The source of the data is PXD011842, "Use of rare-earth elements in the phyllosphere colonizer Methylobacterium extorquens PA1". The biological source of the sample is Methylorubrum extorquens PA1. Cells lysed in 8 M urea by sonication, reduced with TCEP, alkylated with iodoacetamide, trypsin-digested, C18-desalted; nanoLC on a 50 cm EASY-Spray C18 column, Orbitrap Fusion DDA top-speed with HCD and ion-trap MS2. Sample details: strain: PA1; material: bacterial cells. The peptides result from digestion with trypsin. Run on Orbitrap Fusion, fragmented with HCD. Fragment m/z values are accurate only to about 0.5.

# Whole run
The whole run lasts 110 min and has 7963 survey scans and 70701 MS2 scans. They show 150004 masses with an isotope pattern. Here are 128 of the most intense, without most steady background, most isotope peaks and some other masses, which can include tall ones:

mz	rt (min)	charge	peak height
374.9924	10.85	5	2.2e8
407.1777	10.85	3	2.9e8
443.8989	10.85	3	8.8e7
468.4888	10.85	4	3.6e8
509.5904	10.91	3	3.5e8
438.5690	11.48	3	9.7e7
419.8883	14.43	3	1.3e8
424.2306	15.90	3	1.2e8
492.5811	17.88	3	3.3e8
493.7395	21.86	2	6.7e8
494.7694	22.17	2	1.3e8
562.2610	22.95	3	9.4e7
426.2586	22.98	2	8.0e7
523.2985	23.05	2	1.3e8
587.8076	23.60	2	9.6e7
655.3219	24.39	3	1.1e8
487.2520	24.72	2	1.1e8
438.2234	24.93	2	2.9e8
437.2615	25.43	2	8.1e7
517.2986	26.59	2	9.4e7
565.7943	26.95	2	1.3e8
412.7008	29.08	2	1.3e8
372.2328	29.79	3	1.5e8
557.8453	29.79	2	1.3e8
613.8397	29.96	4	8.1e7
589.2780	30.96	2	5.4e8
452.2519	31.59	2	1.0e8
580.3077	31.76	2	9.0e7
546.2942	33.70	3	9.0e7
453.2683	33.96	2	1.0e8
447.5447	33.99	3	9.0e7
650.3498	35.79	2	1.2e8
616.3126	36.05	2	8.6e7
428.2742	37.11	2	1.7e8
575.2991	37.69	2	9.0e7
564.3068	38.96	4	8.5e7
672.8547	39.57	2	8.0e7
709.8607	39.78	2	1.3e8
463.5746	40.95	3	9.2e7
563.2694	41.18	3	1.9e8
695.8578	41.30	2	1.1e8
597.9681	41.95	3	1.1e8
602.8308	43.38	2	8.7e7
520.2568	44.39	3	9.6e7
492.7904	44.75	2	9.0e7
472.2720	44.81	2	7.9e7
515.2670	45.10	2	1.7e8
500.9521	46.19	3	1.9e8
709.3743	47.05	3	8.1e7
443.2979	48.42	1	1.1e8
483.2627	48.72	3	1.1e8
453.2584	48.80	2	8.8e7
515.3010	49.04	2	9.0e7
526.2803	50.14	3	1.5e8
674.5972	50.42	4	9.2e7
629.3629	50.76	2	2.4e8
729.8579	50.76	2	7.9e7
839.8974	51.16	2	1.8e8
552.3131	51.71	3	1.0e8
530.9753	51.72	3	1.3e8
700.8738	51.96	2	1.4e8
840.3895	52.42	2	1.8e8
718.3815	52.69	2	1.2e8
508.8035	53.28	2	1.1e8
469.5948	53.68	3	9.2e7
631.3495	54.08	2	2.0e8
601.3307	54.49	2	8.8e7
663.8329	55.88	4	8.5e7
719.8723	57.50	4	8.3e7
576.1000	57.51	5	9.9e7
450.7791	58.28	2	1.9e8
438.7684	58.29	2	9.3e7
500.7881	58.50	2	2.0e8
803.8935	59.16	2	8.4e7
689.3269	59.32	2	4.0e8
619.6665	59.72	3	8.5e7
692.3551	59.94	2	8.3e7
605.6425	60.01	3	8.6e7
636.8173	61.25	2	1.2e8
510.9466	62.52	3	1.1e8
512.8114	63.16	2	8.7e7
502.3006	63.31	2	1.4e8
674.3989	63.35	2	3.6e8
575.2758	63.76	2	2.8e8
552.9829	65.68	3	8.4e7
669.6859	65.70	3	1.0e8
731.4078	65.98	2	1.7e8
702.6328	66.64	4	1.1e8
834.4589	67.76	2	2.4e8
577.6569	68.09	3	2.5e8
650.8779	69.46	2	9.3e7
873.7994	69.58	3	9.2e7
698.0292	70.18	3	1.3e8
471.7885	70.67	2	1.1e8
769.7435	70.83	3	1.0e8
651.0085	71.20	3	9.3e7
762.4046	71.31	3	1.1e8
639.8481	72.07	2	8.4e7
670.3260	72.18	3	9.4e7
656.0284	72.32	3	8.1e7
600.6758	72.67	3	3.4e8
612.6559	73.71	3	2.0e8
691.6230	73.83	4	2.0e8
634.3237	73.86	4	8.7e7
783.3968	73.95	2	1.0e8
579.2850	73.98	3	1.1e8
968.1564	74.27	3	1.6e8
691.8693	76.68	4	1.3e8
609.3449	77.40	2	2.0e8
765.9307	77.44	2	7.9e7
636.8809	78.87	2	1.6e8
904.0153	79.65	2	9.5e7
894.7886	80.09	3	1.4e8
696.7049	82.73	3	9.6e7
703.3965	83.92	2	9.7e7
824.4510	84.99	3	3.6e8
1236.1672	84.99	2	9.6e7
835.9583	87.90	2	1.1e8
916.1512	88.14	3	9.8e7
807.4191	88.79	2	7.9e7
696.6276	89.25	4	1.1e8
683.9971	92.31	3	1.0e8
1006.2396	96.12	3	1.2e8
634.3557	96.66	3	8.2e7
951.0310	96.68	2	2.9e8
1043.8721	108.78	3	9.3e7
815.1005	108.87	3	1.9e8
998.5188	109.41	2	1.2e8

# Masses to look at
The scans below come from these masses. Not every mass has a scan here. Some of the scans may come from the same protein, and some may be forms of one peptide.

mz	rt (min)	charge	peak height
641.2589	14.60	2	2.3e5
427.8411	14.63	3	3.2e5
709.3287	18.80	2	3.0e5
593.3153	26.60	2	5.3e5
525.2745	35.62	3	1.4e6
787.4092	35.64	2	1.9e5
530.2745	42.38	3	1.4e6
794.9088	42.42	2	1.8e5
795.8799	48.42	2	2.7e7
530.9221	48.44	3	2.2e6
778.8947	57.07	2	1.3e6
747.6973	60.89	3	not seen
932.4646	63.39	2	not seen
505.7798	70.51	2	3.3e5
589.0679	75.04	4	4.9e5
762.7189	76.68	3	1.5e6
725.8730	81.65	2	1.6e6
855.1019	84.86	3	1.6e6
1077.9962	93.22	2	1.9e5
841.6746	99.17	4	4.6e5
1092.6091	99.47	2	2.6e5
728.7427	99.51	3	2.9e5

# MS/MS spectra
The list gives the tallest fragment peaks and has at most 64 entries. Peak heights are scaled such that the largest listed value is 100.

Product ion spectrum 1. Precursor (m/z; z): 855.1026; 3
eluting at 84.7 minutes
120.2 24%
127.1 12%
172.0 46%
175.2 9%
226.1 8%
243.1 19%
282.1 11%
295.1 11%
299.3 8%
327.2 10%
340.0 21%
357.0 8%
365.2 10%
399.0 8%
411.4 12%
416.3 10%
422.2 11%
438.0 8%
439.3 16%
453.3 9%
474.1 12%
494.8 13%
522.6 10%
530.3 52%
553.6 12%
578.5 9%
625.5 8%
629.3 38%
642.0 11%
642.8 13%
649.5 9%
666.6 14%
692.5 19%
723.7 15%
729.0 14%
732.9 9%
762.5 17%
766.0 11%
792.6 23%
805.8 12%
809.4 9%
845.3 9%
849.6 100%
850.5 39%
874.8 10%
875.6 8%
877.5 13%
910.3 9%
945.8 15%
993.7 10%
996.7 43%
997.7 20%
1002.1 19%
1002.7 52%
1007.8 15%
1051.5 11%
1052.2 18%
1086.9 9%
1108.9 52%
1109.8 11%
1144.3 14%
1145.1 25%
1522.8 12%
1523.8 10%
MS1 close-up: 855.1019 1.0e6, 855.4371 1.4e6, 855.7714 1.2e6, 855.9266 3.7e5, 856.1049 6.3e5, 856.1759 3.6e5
Marked peaks: nothing assigned
Proposed sequence: no reliable match

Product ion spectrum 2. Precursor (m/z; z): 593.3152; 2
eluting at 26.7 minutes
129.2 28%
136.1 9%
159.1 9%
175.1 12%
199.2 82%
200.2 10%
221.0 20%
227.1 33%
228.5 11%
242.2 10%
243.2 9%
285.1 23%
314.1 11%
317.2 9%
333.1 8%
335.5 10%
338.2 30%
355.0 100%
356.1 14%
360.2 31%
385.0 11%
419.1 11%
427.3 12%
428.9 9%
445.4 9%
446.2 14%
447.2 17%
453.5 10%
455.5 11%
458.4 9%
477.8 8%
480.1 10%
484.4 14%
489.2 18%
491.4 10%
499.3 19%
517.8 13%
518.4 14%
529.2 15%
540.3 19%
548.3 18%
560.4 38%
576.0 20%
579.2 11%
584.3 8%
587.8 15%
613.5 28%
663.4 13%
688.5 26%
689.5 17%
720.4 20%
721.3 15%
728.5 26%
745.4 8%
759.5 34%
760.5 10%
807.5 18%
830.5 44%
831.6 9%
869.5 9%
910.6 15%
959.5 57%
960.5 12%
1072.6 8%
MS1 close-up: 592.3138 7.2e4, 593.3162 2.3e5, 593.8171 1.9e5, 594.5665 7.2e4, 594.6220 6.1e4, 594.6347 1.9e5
Marked peaks:
y1	175.1
a2	199.2
b2	227.1
b3-H2O	338.2
y3	360.2
b4	427.3
y4	489.2
y5	560.4
parent-H2O^2	584.3
y6	688.5
y7	759.5
y7 isotope	760.5
y8	830.5
y8 isotope	831.6
y9	959.5
y9 isotope	960.5
y10	1072.6
Proposed sequence: ILEAAQAEGQR, probability 99%
Protein: PepSY domain-containing protein (KEC54_27235, A0AAX3WH15, Methylorubrum extorquens)

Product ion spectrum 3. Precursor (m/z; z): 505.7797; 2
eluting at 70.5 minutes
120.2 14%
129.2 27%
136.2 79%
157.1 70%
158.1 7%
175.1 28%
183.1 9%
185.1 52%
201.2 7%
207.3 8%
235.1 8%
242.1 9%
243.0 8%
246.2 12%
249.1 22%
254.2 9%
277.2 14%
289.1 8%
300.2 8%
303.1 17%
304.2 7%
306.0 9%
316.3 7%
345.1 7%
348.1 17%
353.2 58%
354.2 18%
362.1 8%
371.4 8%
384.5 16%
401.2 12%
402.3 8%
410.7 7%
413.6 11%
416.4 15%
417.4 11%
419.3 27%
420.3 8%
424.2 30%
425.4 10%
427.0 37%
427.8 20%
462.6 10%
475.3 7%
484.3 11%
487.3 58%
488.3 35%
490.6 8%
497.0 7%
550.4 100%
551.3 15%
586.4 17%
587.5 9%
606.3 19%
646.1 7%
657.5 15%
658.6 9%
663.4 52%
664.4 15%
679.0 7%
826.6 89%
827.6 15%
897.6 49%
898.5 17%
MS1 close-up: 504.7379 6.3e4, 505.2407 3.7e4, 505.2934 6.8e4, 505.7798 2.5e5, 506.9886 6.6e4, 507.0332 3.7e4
Marked peaks:
immonium Y	136.2
a2	157.1
y1	175.1
b2	185.1
y2-NH3	289.1
y2	306.0
b3	348.1
y3	419.3
y3 isotope	420.3
parent-H2O^2	497.0
y4	550.4
y4 isotope	551.3
y5	663.4
y5 isotope	664.4
y6	826.6
y6 isotope	827.6
y7	897.6
y7 isotope	898.5
Proposed sequence: IAYLMLMR, probability 99%
Protein: MOSC domain-containing protein (KEC54_13175, A0AAX3WLF3, Methylorubrum extorquens)

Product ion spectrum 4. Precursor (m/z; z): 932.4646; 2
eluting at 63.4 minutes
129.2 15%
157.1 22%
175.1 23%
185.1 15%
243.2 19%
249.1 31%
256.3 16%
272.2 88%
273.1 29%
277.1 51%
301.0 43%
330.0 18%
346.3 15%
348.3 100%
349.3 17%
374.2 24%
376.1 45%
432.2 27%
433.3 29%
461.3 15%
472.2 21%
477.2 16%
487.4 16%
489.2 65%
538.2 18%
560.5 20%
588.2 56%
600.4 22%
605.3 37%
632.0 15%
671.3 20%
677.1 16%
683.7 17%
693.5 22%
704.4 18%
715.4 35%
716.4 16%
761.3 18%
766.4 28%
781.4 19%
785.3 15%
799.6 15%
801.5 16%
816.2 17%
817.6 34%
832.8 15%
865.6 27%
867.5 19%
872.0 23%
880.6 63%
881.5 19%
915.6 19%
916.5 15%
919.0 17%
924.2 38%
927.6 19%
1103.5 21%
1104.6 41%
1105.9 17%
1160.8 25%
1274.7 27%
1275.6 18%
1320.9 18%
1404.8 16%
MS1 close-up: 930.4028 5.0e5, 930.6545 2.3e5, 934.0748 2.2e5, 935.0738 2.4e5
Marked peaks:
y1-H2O	157.1
y1	175.1
a2	249.1
y2	272.2
b2	277.1
b3	348.3
a4	433.3
b4	461.3
y4	472.2
y13-H2O^2	693.5
b6	704.4
y6	715.4
y6 isotope	716.4
b7	761.3
b9-H2O	927.6
y10	1103.5
y12	1274.7
y12 isotope	1275.6
Proposed sequence: LYAIENGPSGFNETVPR, probability 99%
Protein: MOSC domain-containing protein (KEC54_13175, A0AAX3WLF3, Methylorubrum extorquens)

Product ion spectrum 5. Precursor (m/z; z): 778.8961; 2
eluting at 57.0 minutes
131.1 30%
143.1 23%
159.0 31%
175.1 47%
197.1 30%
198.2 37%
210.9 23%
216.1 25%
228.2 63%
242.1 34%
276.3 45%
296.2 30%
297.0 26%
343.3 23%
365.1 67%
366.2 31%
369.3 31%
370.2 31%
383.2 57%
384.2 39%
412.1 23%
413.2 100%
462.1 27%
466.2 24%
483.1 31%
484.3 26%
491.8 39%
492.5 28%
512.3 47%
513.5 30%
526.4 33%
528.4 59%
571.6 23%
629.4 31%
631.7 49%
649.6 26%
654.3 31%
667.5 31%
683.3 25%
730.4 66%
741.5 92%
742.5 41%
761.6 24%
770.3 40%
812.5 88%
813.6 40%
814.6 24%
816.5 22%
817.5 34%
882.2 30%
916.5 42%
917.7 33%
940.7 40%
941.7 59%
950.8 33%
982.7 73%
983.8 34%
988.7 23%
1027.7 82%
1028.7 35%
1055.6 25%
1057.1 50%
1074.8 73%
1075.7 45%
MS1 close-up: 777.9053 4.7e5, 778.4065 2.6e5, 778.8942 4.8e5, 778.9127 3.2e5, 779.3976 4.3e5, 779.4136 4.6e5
Marked peaks:
y1	175.1
a2	197.1
y2	276.3
b3	296.2
b4	383.2
y3	413.2
b5-H2O	512.3
y4	526.4
y11^2	631.7
y5	654.3
y6	741.5
y6 isotope	742.5
parent-H2O^2	770.3
y7	812.5
y7 isotope	813.6
b8	816.5
y8	940.7
y9	1027.7
y9 isotope	1028.7
Proposed sequence: (pyro)-QLASFSQASQIHTR, probability 99%
Protein: Amino acid decarboxylase (BK022_18620, A0A1S1P1F1, Methylorubrum extorquens)

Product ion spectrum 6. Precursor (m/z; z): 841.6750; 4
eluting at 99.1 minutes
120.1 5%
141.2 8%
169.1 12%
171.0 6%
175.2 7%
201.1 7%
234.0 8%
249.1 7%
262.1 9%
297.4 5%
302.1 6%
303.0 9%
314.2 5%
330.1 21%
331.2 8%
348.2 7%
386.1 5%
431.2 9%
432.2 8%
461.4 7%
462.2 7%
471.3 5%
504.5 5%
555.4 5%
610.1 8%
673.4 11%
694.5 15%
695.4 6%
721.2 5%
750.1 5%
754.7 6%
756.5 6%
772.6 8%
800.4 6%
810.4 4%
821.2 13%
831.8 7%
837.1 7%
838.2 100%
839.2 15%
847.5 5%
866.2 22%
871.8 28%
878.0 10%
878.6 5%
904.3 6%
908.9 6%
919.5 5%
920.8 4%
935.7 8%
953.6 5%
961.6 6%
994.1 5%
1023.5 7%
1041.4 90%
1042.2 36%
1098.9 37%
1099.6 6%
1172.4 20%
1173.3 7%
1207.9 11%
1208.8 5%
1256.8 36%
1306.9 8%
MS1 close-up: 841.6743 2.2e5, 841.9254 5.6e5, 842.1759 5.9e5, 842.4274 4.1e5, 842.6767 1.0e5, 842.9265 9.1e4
Marked peaks:
y1	175.2
b2	249.1
y2	303.0
b3-H2O	330.1
b3	348.2
b4	461.4
y6	673.4
y19^3	694.5
y14^2	756.5
y7	772.6
y15^2	821.2
y23^3	838.2
y24^3	871.8
y19^2	1041.4
y20^2	1098.9
y21^2	1172.4
y22^2	1207.9
y24^2	1306.9
Proposed sequence: FTVLMC(cam)TPAFDPDDLEGARVDQIVAAVEKR, probability 99%
Protein: Amino acid decarboxylase (BK022_18620, A0A1S1P1F1, Methylorubrum extorquens)

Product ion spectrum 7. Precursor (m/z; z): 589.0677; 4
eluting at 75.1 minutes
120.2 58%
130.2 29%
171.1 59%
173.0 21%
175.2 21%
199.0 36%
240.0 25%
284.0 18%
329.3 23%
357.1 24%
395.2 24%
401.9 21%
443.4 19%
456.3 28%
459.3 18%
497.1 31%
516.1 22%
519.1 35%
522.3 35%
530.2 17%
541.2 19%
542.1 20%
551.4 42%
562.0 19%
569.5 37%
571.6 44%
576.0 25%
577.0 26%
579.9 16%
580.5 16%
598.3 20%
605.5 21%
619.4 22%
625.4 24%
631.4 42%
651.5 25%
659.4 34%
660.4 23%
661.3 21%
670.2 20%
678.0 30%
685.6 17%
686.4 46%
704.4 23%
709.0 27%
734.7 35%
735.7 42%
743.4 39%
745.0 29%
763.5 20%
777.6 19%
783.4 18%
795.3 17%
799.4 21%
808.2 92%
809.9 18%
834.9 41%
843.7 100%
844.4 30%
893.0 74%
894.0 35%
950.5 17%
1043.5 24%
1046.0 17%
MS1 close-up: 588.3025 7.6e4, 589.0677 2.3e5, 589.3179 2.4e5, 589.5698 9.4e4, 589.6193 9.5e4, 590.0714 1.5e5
Marked peaks:
immonium F	120.2
y1-NH3	130.2
a2	171.1
b2	199.0
y2	284.0
b5	456.3
y8^2	522.3
b6-H2O	551.4
b6	569.5
y12^2	743.4
y6	783.4
y13^2	808.2
b16^2 or y14^2	843.7
y15^2	893.0
y8	1043.5
Proposed sequence: VVLGSLVAEDDLVLFDRNNHK, probability 99%
Protein: Amino acid decarboxylase (BK022_18620, A0A1S1P1F1, Methylorubrum extorquens)

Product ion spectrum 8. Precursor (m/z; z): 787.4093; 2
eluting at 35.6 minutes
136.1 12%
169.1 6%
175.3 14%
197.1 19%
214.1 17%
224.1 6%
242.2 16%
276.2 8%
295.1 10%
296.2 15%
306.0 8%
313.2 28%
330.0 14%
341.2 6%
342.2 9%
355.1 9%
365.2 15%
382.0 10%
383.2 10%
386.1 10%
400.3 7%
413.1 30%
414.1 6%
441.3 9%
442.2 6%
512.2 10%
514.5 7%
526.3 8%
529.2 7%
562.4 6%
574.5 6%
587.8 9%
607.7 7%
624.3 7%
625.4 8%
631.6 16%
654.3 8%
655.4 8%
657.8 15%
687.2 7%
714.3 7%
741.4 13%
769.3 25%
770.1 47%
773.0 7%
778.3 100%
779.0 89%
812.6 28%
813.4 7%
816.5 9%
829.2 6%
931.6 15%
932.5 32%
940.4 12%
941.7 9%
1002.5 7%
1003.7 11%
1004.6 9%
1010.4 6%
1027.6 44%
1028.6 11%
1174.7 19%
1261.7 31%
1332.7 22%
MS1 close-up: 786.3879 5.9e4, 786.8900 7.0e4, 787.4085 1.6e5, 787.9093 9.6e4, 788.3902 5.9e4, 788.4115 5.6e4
Compared with scan 5, this peptide measures about 17.03 Da heavier. Shared peaks include that scan's y3, y4, y5, y6, y7, y8, y9 and y11^2. Shifted by that mass: scan 5's b3 to 313.2, b4 to 400.3.
Marked peaks:
y1	175.3
a2	214.1
b2-H2O	224.1
b2	242.2
y2	276.2
b3-H2O	295.1
b3-NH3	296.2
b3	313.2
b4-NH3	383.2
b4	400.3
y3	413.1
y3 isotope	414.1
y9^2	514.5
y4	526.3
b5-H2O	529.2
y10^2	587.8
y11^2	631.6
y5	654.3
y12-H2O^2	657.8
y6	741.4
parent-H2O^2	778.3
y7	812.6
y7 isotope	813.4
b8-NH3	816.5
y8	940.4
y9	1027.6
y9 isotope	1028.6
y10	1174.7
y11	1261.7
y12	1332.7
Proposed sequence: QLASFSQASQIHTR, probability 99%
Protein: Amino acid decarboxylase (BK022_18620, A0A1S1P1F1, Methylorubrum extorquens)

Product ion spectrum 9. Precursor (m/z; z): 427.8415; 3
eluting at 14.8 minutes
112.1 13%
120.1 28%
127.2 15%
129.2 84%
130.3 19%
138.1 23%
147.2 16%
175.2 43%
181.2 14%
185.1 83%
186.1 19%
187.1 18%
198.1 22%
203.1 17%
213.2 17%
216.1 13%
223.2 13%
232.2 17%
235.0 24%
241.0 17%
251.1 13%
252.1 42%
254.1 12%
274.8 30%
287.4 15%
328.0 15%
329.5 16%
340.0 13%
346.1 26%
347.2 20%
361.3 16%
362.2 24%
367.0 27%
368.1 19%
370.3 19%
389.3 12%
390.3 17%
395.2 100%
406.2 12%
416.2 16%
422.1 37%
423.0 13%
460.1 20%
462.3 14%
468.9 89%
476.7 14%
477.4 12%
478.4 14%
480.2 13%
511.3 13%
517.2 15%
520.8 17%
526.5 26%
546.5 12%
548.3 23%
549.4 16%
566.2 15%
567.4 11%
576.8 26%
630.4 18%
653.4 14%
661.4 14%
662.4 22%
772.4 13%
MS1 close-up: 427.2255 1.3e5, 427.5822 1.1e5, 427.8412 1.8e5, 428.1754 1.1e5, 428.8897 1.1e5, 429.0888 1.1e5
Marked peaks:
immonium F	120.1
y1	175.2
a2	203.1
y4^2	252.1
b3	346.1
y7^2	367.0
b8^2	390.3
y8^2	395.2
parent-H2O^3	422.1
y9^2	468.9
y10^2	526.5
Proposed sequence: DDDFGGGDRGDR, probability 99%
Protein: Small ribosomal subunit protein bS6 (rpsF, A9W8G4, Methylorubrum extorquens)

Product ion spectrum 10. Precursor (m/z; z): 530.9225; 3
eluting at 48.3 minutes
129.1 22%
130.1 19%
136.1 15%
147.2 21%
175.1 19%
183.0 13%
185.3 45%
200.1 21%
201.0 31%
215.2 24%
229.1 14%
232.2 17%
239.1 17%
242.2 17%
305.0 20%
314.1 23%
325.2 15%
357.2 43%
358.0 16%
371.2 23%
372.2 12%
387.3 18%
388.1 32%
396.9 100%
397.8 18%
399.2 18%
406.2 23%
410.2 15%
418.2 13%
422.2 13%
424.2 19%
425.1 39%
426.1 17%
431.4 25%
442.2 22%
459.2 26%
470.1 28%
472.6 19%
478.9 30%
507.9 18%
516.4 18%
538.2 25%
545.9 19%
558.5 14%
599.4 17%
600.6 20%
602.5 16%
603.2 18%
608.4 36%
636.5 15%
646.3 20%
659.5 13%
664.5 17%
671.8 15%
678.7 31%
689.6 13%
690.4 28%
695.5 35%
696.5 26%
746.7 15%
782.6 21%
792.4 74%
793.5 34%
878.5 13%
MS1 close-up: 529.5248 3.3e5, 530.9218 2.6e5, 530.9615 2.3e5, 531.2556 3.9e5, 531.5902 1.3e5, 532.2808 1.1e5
Marked peaks:
y1	147.2
a2	201.0
b2	229.1
b3	357.2
y7^2	396.9
y3	406.2
b5	599.4
y5	608.4
y6	695.5
y13^2	746.7
y7	792.4
y7 isotope	793.5
Proposed sequence: VEQLEAEPSAMMQK, probability 99%
Protein: Small ribosomal subunit protein bS6 (rpsF, A9W8G4, Methylorubrum extorquens)

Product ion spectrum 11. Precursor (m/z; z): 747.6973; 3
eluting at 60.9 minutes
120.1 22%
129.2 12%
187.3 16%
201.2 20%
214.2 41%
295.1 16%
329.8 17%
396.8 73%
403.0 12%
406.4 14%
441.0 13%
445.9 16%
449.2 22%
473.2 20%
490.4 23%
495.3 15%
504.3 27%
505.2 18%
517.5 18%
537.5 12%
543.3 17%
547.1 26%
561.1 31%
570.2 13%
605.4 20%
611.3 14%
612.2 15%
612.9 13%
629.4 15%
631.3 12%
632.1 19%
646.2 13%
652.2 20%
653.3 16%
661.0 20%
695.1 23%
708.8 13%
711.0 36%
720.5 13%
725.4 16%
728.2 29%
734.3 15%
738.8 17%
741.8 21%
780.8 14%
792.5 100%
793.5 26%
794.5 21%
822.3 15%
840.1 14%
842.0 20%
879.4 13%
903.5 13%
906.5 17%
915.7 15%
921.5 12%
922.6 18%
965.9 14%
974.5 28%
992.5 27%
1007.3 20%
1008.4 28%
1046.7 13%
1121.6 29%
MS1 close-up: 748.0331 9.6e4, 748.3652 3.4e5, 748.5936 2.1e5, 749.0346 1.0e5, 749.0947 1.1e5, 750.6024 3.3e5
Relative to scan 10, the neutral mass is about 650.32 Da heavier. Recurring here: scan 10's y3, y7 and y7^2. Moved by the same mass: that scan's b2 to 879.4 (b7 here).
Marked peaks:
y1-H2O	129.2
b2	295.1
y7^2	396.8
y3	406.4
b4	495.3
b9^2	561.1
b11^2	661.0
b12^2	725.4
parent-H2O^3	741.8
y7	792.5
y7 isotope	793.5
b7	879.4
y8-H2O	903.5
y8	921.5
y9	992.5
y10	1121.6
Proposed sequence: FM(ox)TVRVEQLEAEPSAMMQK, probability 99%
Protein: Small ribosomal subunit protein bS6 (rpsF, A9W8G4, Methylorubrum extorquens)

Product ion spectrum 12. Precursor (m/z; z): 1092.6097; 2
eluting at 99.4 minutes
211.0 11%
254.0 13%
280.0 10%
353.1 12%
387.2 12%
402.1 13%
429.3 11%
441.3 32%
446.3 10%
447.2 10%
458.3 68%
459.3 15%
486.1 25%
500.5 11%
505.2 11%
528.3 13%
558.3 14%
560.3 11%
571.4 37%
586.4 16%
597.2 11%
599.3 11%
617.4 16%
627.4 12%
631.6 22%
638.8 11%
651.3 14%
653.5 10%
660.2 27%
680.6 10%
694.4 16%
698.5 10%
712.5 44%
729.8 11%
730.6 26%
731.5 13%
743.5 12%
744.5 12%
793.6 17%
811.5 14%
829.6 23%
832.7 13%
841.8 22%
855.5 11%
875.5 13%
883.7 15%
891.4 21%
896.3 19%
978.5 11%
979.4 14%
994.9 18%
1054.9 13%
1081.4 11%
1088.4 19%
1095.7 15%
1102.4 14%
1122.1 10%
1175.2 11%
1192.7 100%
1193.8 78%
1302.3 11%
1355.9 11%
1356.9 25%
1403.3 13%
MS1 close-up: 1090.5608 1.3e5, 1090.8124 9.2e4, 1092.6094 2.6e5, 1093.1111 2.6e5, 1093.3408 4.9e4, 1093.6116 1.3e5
Marked peaks:
y4-NH3	441.3
y4	458.3
y4 isotope	459.3
b5	486.1
y5	571.4
y12^2	597.2
b6-H2O	599.3
b6	617.4
y6-NH3	653.5
b7-H2O	712.5
b7	730.6
b7 isotope	731.5
b8-H2O or y8-NH3	811.5
b8	829.6
y11	1095.7
y12	1192.7
y12 isotope	1193.8
y13	1355.9
b13	1356.9
Proposed sequence: VATTLMLVYPPGIGTVLPGER, probability 90%
Protein: Amino acid decarboxylase (BK022_18620, A0A1S1P1F1, Methylorubrum extorquens)

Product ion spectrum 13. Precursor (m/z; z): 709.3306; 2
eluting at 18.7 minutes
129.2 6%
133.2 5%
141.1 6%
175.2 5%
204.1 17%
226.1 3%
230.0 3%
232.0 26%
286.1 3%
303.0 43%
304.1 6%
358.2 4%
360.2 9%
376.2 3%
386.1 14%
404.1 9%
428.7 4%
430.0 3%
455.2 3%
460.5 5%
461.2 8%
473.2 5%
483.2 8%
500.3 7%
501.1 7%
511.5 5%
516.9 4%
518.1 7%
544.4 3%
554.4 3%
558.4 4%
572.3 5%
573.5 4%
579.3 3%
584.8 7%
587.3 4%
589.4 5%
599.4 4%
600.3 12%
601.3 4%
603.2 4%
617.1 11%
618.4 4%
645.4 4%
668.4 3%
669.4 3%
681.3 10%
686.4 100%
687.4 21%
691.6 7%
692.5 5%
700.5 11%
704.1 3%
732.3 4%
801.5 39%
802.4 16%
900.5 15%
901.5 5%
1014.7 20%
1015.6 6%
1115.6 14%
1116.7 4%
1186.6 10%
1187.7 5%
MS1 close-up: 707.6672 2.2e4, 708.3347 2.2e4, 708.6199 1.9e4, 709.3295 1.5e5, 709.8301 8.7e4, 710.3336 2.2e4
Marked peaks:
a1	133.2
y1	175.2
a2	204.1
b2	232.0
b3 or y2	303.0
y3	360.2
a4	376.2
b4-H2O	386.1
b4	404.1
y4	461.2
b5-H2O	500.3
b5-NH3	501.1
b5	518.1
y5-NH3	572.3
b6-NH3	600.3
b6-NH3 isotope	601.3
b6	617.1
y6-H2O	668.4
y6-NH3	669.4
y6	686.4
y6 isotope	687.4
parent-H2O^2	700.5
b7	732.3
y7	801.5
y7 isotope	802.4
y8	900.5
y8 isotope	901.5
y9	1014.7
y9 isotope	1015.6
y10 or b11	1115.6
y11	1186.6
y11 isotope	1187.7
Proposed sequence: C(cam)AATNVDPQTGQR, probability 99%
Protein: MOSC domain-containing protein (KEC54_13175, A0AAX3WLF3, Methylorubrum extorquens)

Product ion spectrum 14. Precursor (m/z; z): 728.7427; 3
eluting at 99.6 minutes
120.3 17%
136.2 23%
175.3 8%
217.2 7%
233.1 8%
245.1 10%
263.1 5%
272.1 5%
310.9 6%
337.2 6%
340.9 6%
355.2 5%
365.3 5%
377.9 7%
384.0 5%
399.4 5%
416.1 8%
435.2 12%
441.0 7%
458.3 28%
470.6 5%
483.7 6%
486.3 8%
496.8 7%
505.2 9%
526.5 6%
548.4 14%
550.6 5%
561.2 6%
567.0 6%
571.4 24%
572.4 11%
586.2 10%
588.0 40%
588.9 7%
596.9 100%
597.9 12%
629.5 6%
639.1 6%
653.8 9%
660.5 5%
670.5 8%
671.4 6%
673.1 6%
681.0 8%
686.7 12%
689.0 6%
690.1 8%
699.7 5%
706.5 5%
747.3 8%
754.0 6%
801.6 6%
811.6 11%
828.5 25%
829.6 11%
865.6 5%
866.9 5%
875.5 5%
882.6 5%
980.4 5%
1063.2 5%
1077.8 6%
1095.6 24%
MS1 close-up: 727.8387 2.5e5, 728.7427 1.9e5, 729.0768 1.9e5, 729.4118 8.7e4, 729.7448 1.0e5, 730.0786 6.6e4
Same neutral mass as scan 12, in a different charge state and at about the same time. Shared peaks include that scan's b5, y4, y5, y11 and y12^2.
Marked peaks:
immonium Y	136.2
y1	175.3
b3	272.1
b4-H2O	355.2
y4	458.3
b5	486.3
y11^2	548.4
y5	571.4
y5 isotope	572.4
y12-H2O^2	588.0
y12^2	596.9
y6	670.5
a8	801.6
b8-H2O or y8-NH3	811.6
y8	828.5
y11	1095.6
Proposed sequence: VATTLMLVYPPGIGTVLPGER, probability 99%
Protein: Amino acid decarboxylase (BK022_18620, A0A1S1P1F1, Methylorubrum extorquens)

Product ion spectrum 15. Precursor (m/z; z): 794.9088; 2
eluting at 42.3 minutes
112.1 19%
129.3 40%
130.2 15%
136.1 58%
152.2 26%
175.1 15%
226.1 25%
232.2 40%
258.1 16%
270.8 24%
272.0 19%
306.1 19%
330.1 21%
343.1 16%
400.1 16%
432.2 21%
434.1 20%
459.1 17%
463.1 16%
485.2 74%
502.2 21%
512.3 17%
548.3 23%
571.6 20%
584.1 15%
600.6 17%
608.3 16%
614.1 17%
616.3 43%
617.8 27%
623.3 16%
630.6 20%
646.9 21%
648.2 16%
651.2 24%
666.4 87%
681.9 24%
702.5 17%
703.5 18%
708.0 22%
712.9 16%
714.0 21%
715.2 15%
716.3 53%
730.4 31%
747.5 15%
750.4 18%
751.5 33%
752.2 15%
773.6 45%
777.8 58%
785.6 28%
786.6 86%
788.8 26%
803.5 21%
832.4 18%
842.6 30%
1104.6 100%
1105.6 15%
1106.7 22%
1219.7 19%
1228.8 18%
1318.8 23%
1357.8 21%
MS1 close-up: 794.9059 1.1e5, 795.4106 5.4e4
Marked peaks:
immonium Y	136.1
y1	175.1
y2	232.2
y3-H2O	343.1
y4	432.2
b4	485.2
b5	648.2
b6-NH3	730.4
b6	747.5
y8	842.6
y10	1104.6
y10 isotope	1105.6
y11	1219.7
b11	1228.8
y12	1318.8
b12	1357.8
Proposed sequence: NRVDYVPIAEAEGR, probability 99%
Protein: Amino acid decarboxylase (BK022_18620, A0A1S1P1F1, Methylorubrum extorquens)

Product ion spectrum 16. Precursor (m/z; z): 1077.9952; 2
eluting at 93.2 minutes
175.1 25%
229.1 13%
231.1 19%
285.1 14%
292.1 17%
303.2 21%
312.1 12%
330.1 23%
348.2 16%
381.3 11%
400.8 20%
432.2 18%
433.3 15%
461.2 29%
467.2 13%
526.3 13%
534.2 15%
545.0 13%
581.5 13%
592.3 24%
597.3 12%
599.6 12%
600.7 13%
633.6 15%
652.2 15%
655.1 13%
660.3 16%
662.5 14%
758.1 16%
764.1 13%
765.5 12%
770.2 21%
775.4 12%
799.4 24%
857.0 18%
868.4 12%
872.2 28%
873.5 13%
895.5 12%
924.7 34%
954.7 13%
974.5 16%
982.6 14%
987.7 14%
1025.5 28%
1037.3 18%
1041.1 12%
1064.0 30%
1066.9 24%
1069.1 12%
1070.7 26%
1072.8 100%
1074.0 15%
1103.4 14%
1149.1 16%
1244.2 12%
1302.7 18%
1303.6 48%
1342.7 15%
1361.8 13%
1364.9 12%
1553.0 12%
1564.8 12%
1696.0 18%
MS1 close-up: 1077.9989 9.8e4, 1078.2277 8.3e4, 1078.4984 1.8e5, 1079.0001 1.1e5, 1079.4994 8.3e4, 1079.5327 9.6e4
Relative to scan 6, the neutral mass is about 1208.70 Da lighter. Recurring here: that scan's b3, b4 and y1.
Marked peaks:
y1	175.1
y2-NH3	229.1
b2-H2O	231.1
y3-H2O	285.1
y3	303.2
b3-H2O	330.1
b3	348.2
y4	432.2
b4	461.2
y5	545.0
b5	592.3
y6	660.3
y7	775.4
y8	872.2
parent-H2O^2	1069.1
y12	1302.7
Proposed sequence: FTVLMC(cam)TPAFDPDDLEGAR, probability 99%
Protein: Amino acid decarboxylase (BK022_18620, A0A1S1P1F1, Methylorubrum extorquens)

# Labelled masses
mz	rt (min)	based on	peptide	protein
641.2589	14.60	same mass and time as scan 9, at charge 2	DDDFGGGDRGDR	rpsF
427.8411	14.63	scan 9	DDDFGGGDRGDR	rpsF
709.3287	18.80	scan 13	C(cam)AATNVDPQTGQR	MOSC domain-containing protein (A0AAX3WLF3)
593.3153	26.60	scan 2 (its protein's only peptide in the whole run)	ILEAAQAEGQR	PepSY domain-containing protein (A0AAX3WH15) (rests on one peptide)
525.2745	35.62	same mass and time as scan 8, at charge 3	QLASFSQASQIHTR	Amino acid decarboxylase (A0A1S1P1F1)
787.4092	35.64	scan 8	QLASFSQASQIHTR	Amino acid decarboxylase (A0A1S1P1F1)
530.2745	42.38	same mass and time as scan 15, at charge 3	NRVDYVPIAEAEGR	Amino acid decarboxylase (A0A1S1P1F1)
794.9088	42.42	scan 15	NRVDYVPIAEAEGR	Amino acid decarboxylase (A0A1S1P1F1)
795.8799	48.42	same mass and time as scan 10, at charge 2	VEQLEAEPSAMMQK	rpsF
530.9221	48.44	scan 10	VEQLEAEPSAMMQK	rpsF
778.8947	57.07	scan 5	(pyro)-QLASFSQASQIHTR	Amino acid decarboxylase (A0A1S1P1F1)
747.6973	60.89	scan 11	FM(ox)TVRVEQLEAEPSAMMQK	rpsF
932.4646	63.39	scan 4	LYAIENGPSGFNETVPR	MOSC domain-containing protein (A0AAX3WLF3)
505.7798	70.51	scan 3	IAYLMLMR	MOSC domain-containing protein (A0AAX3WLF3)
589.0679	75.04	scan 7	VVLGSLVAEDDLVLFDRNNHK	Amino acid decarboxylase (A0A1S1P1F1)
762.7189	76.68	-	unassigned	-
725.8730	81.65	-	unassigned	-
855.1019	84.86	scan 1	unassigned	-
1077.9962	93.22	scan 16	FTVLMC(cam)TPAFDPDDLEGAR	Amino acid decarboxylase (A0A1S1P1F1)
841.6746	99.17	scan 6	FTVLMC(cam)TPAFDPDDLEGARVDQIVAAVEKR	Amino acid decarboxylase (A0A1S1P1F1)
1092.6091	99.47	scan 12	VATTLMLVYPPGIGTVLPGER	Amino acid decarboxylase (A0A1S1P1F1)
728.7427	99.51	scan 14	VATTLMLVYPPGIGTVLPGER	Amino acid decarboxylase (A0A1S1P1F1)

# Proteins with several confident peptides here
- Scans 3, 4 and 13: 3 peptides of MOSC domain-containing protein (KEC54_13175, A0AAX3WLF3, Methylorubrum extorquens). These scans cover residues 41-57, 62-69 and 207-219 of its 258 residues.
- Scans 5, 6, 7, 8, 12, 14, 15 and 16: 6 peptides of Amino acid decarboxylase (BK022_18620, A0A1S1P1F1, Methylorubrum extorquens). These scans cover residues 7-36, 238-258, 394-407 and 694-728 of its 781 residues.
- Scans 9, 10 and 11: 3 peptides of Small ribosomal subunit protein bS6 (rpsF, A9W8G4, Methylorubrum extorquens). These scans cover residues 88-106 and 125-136 of its 151 residues.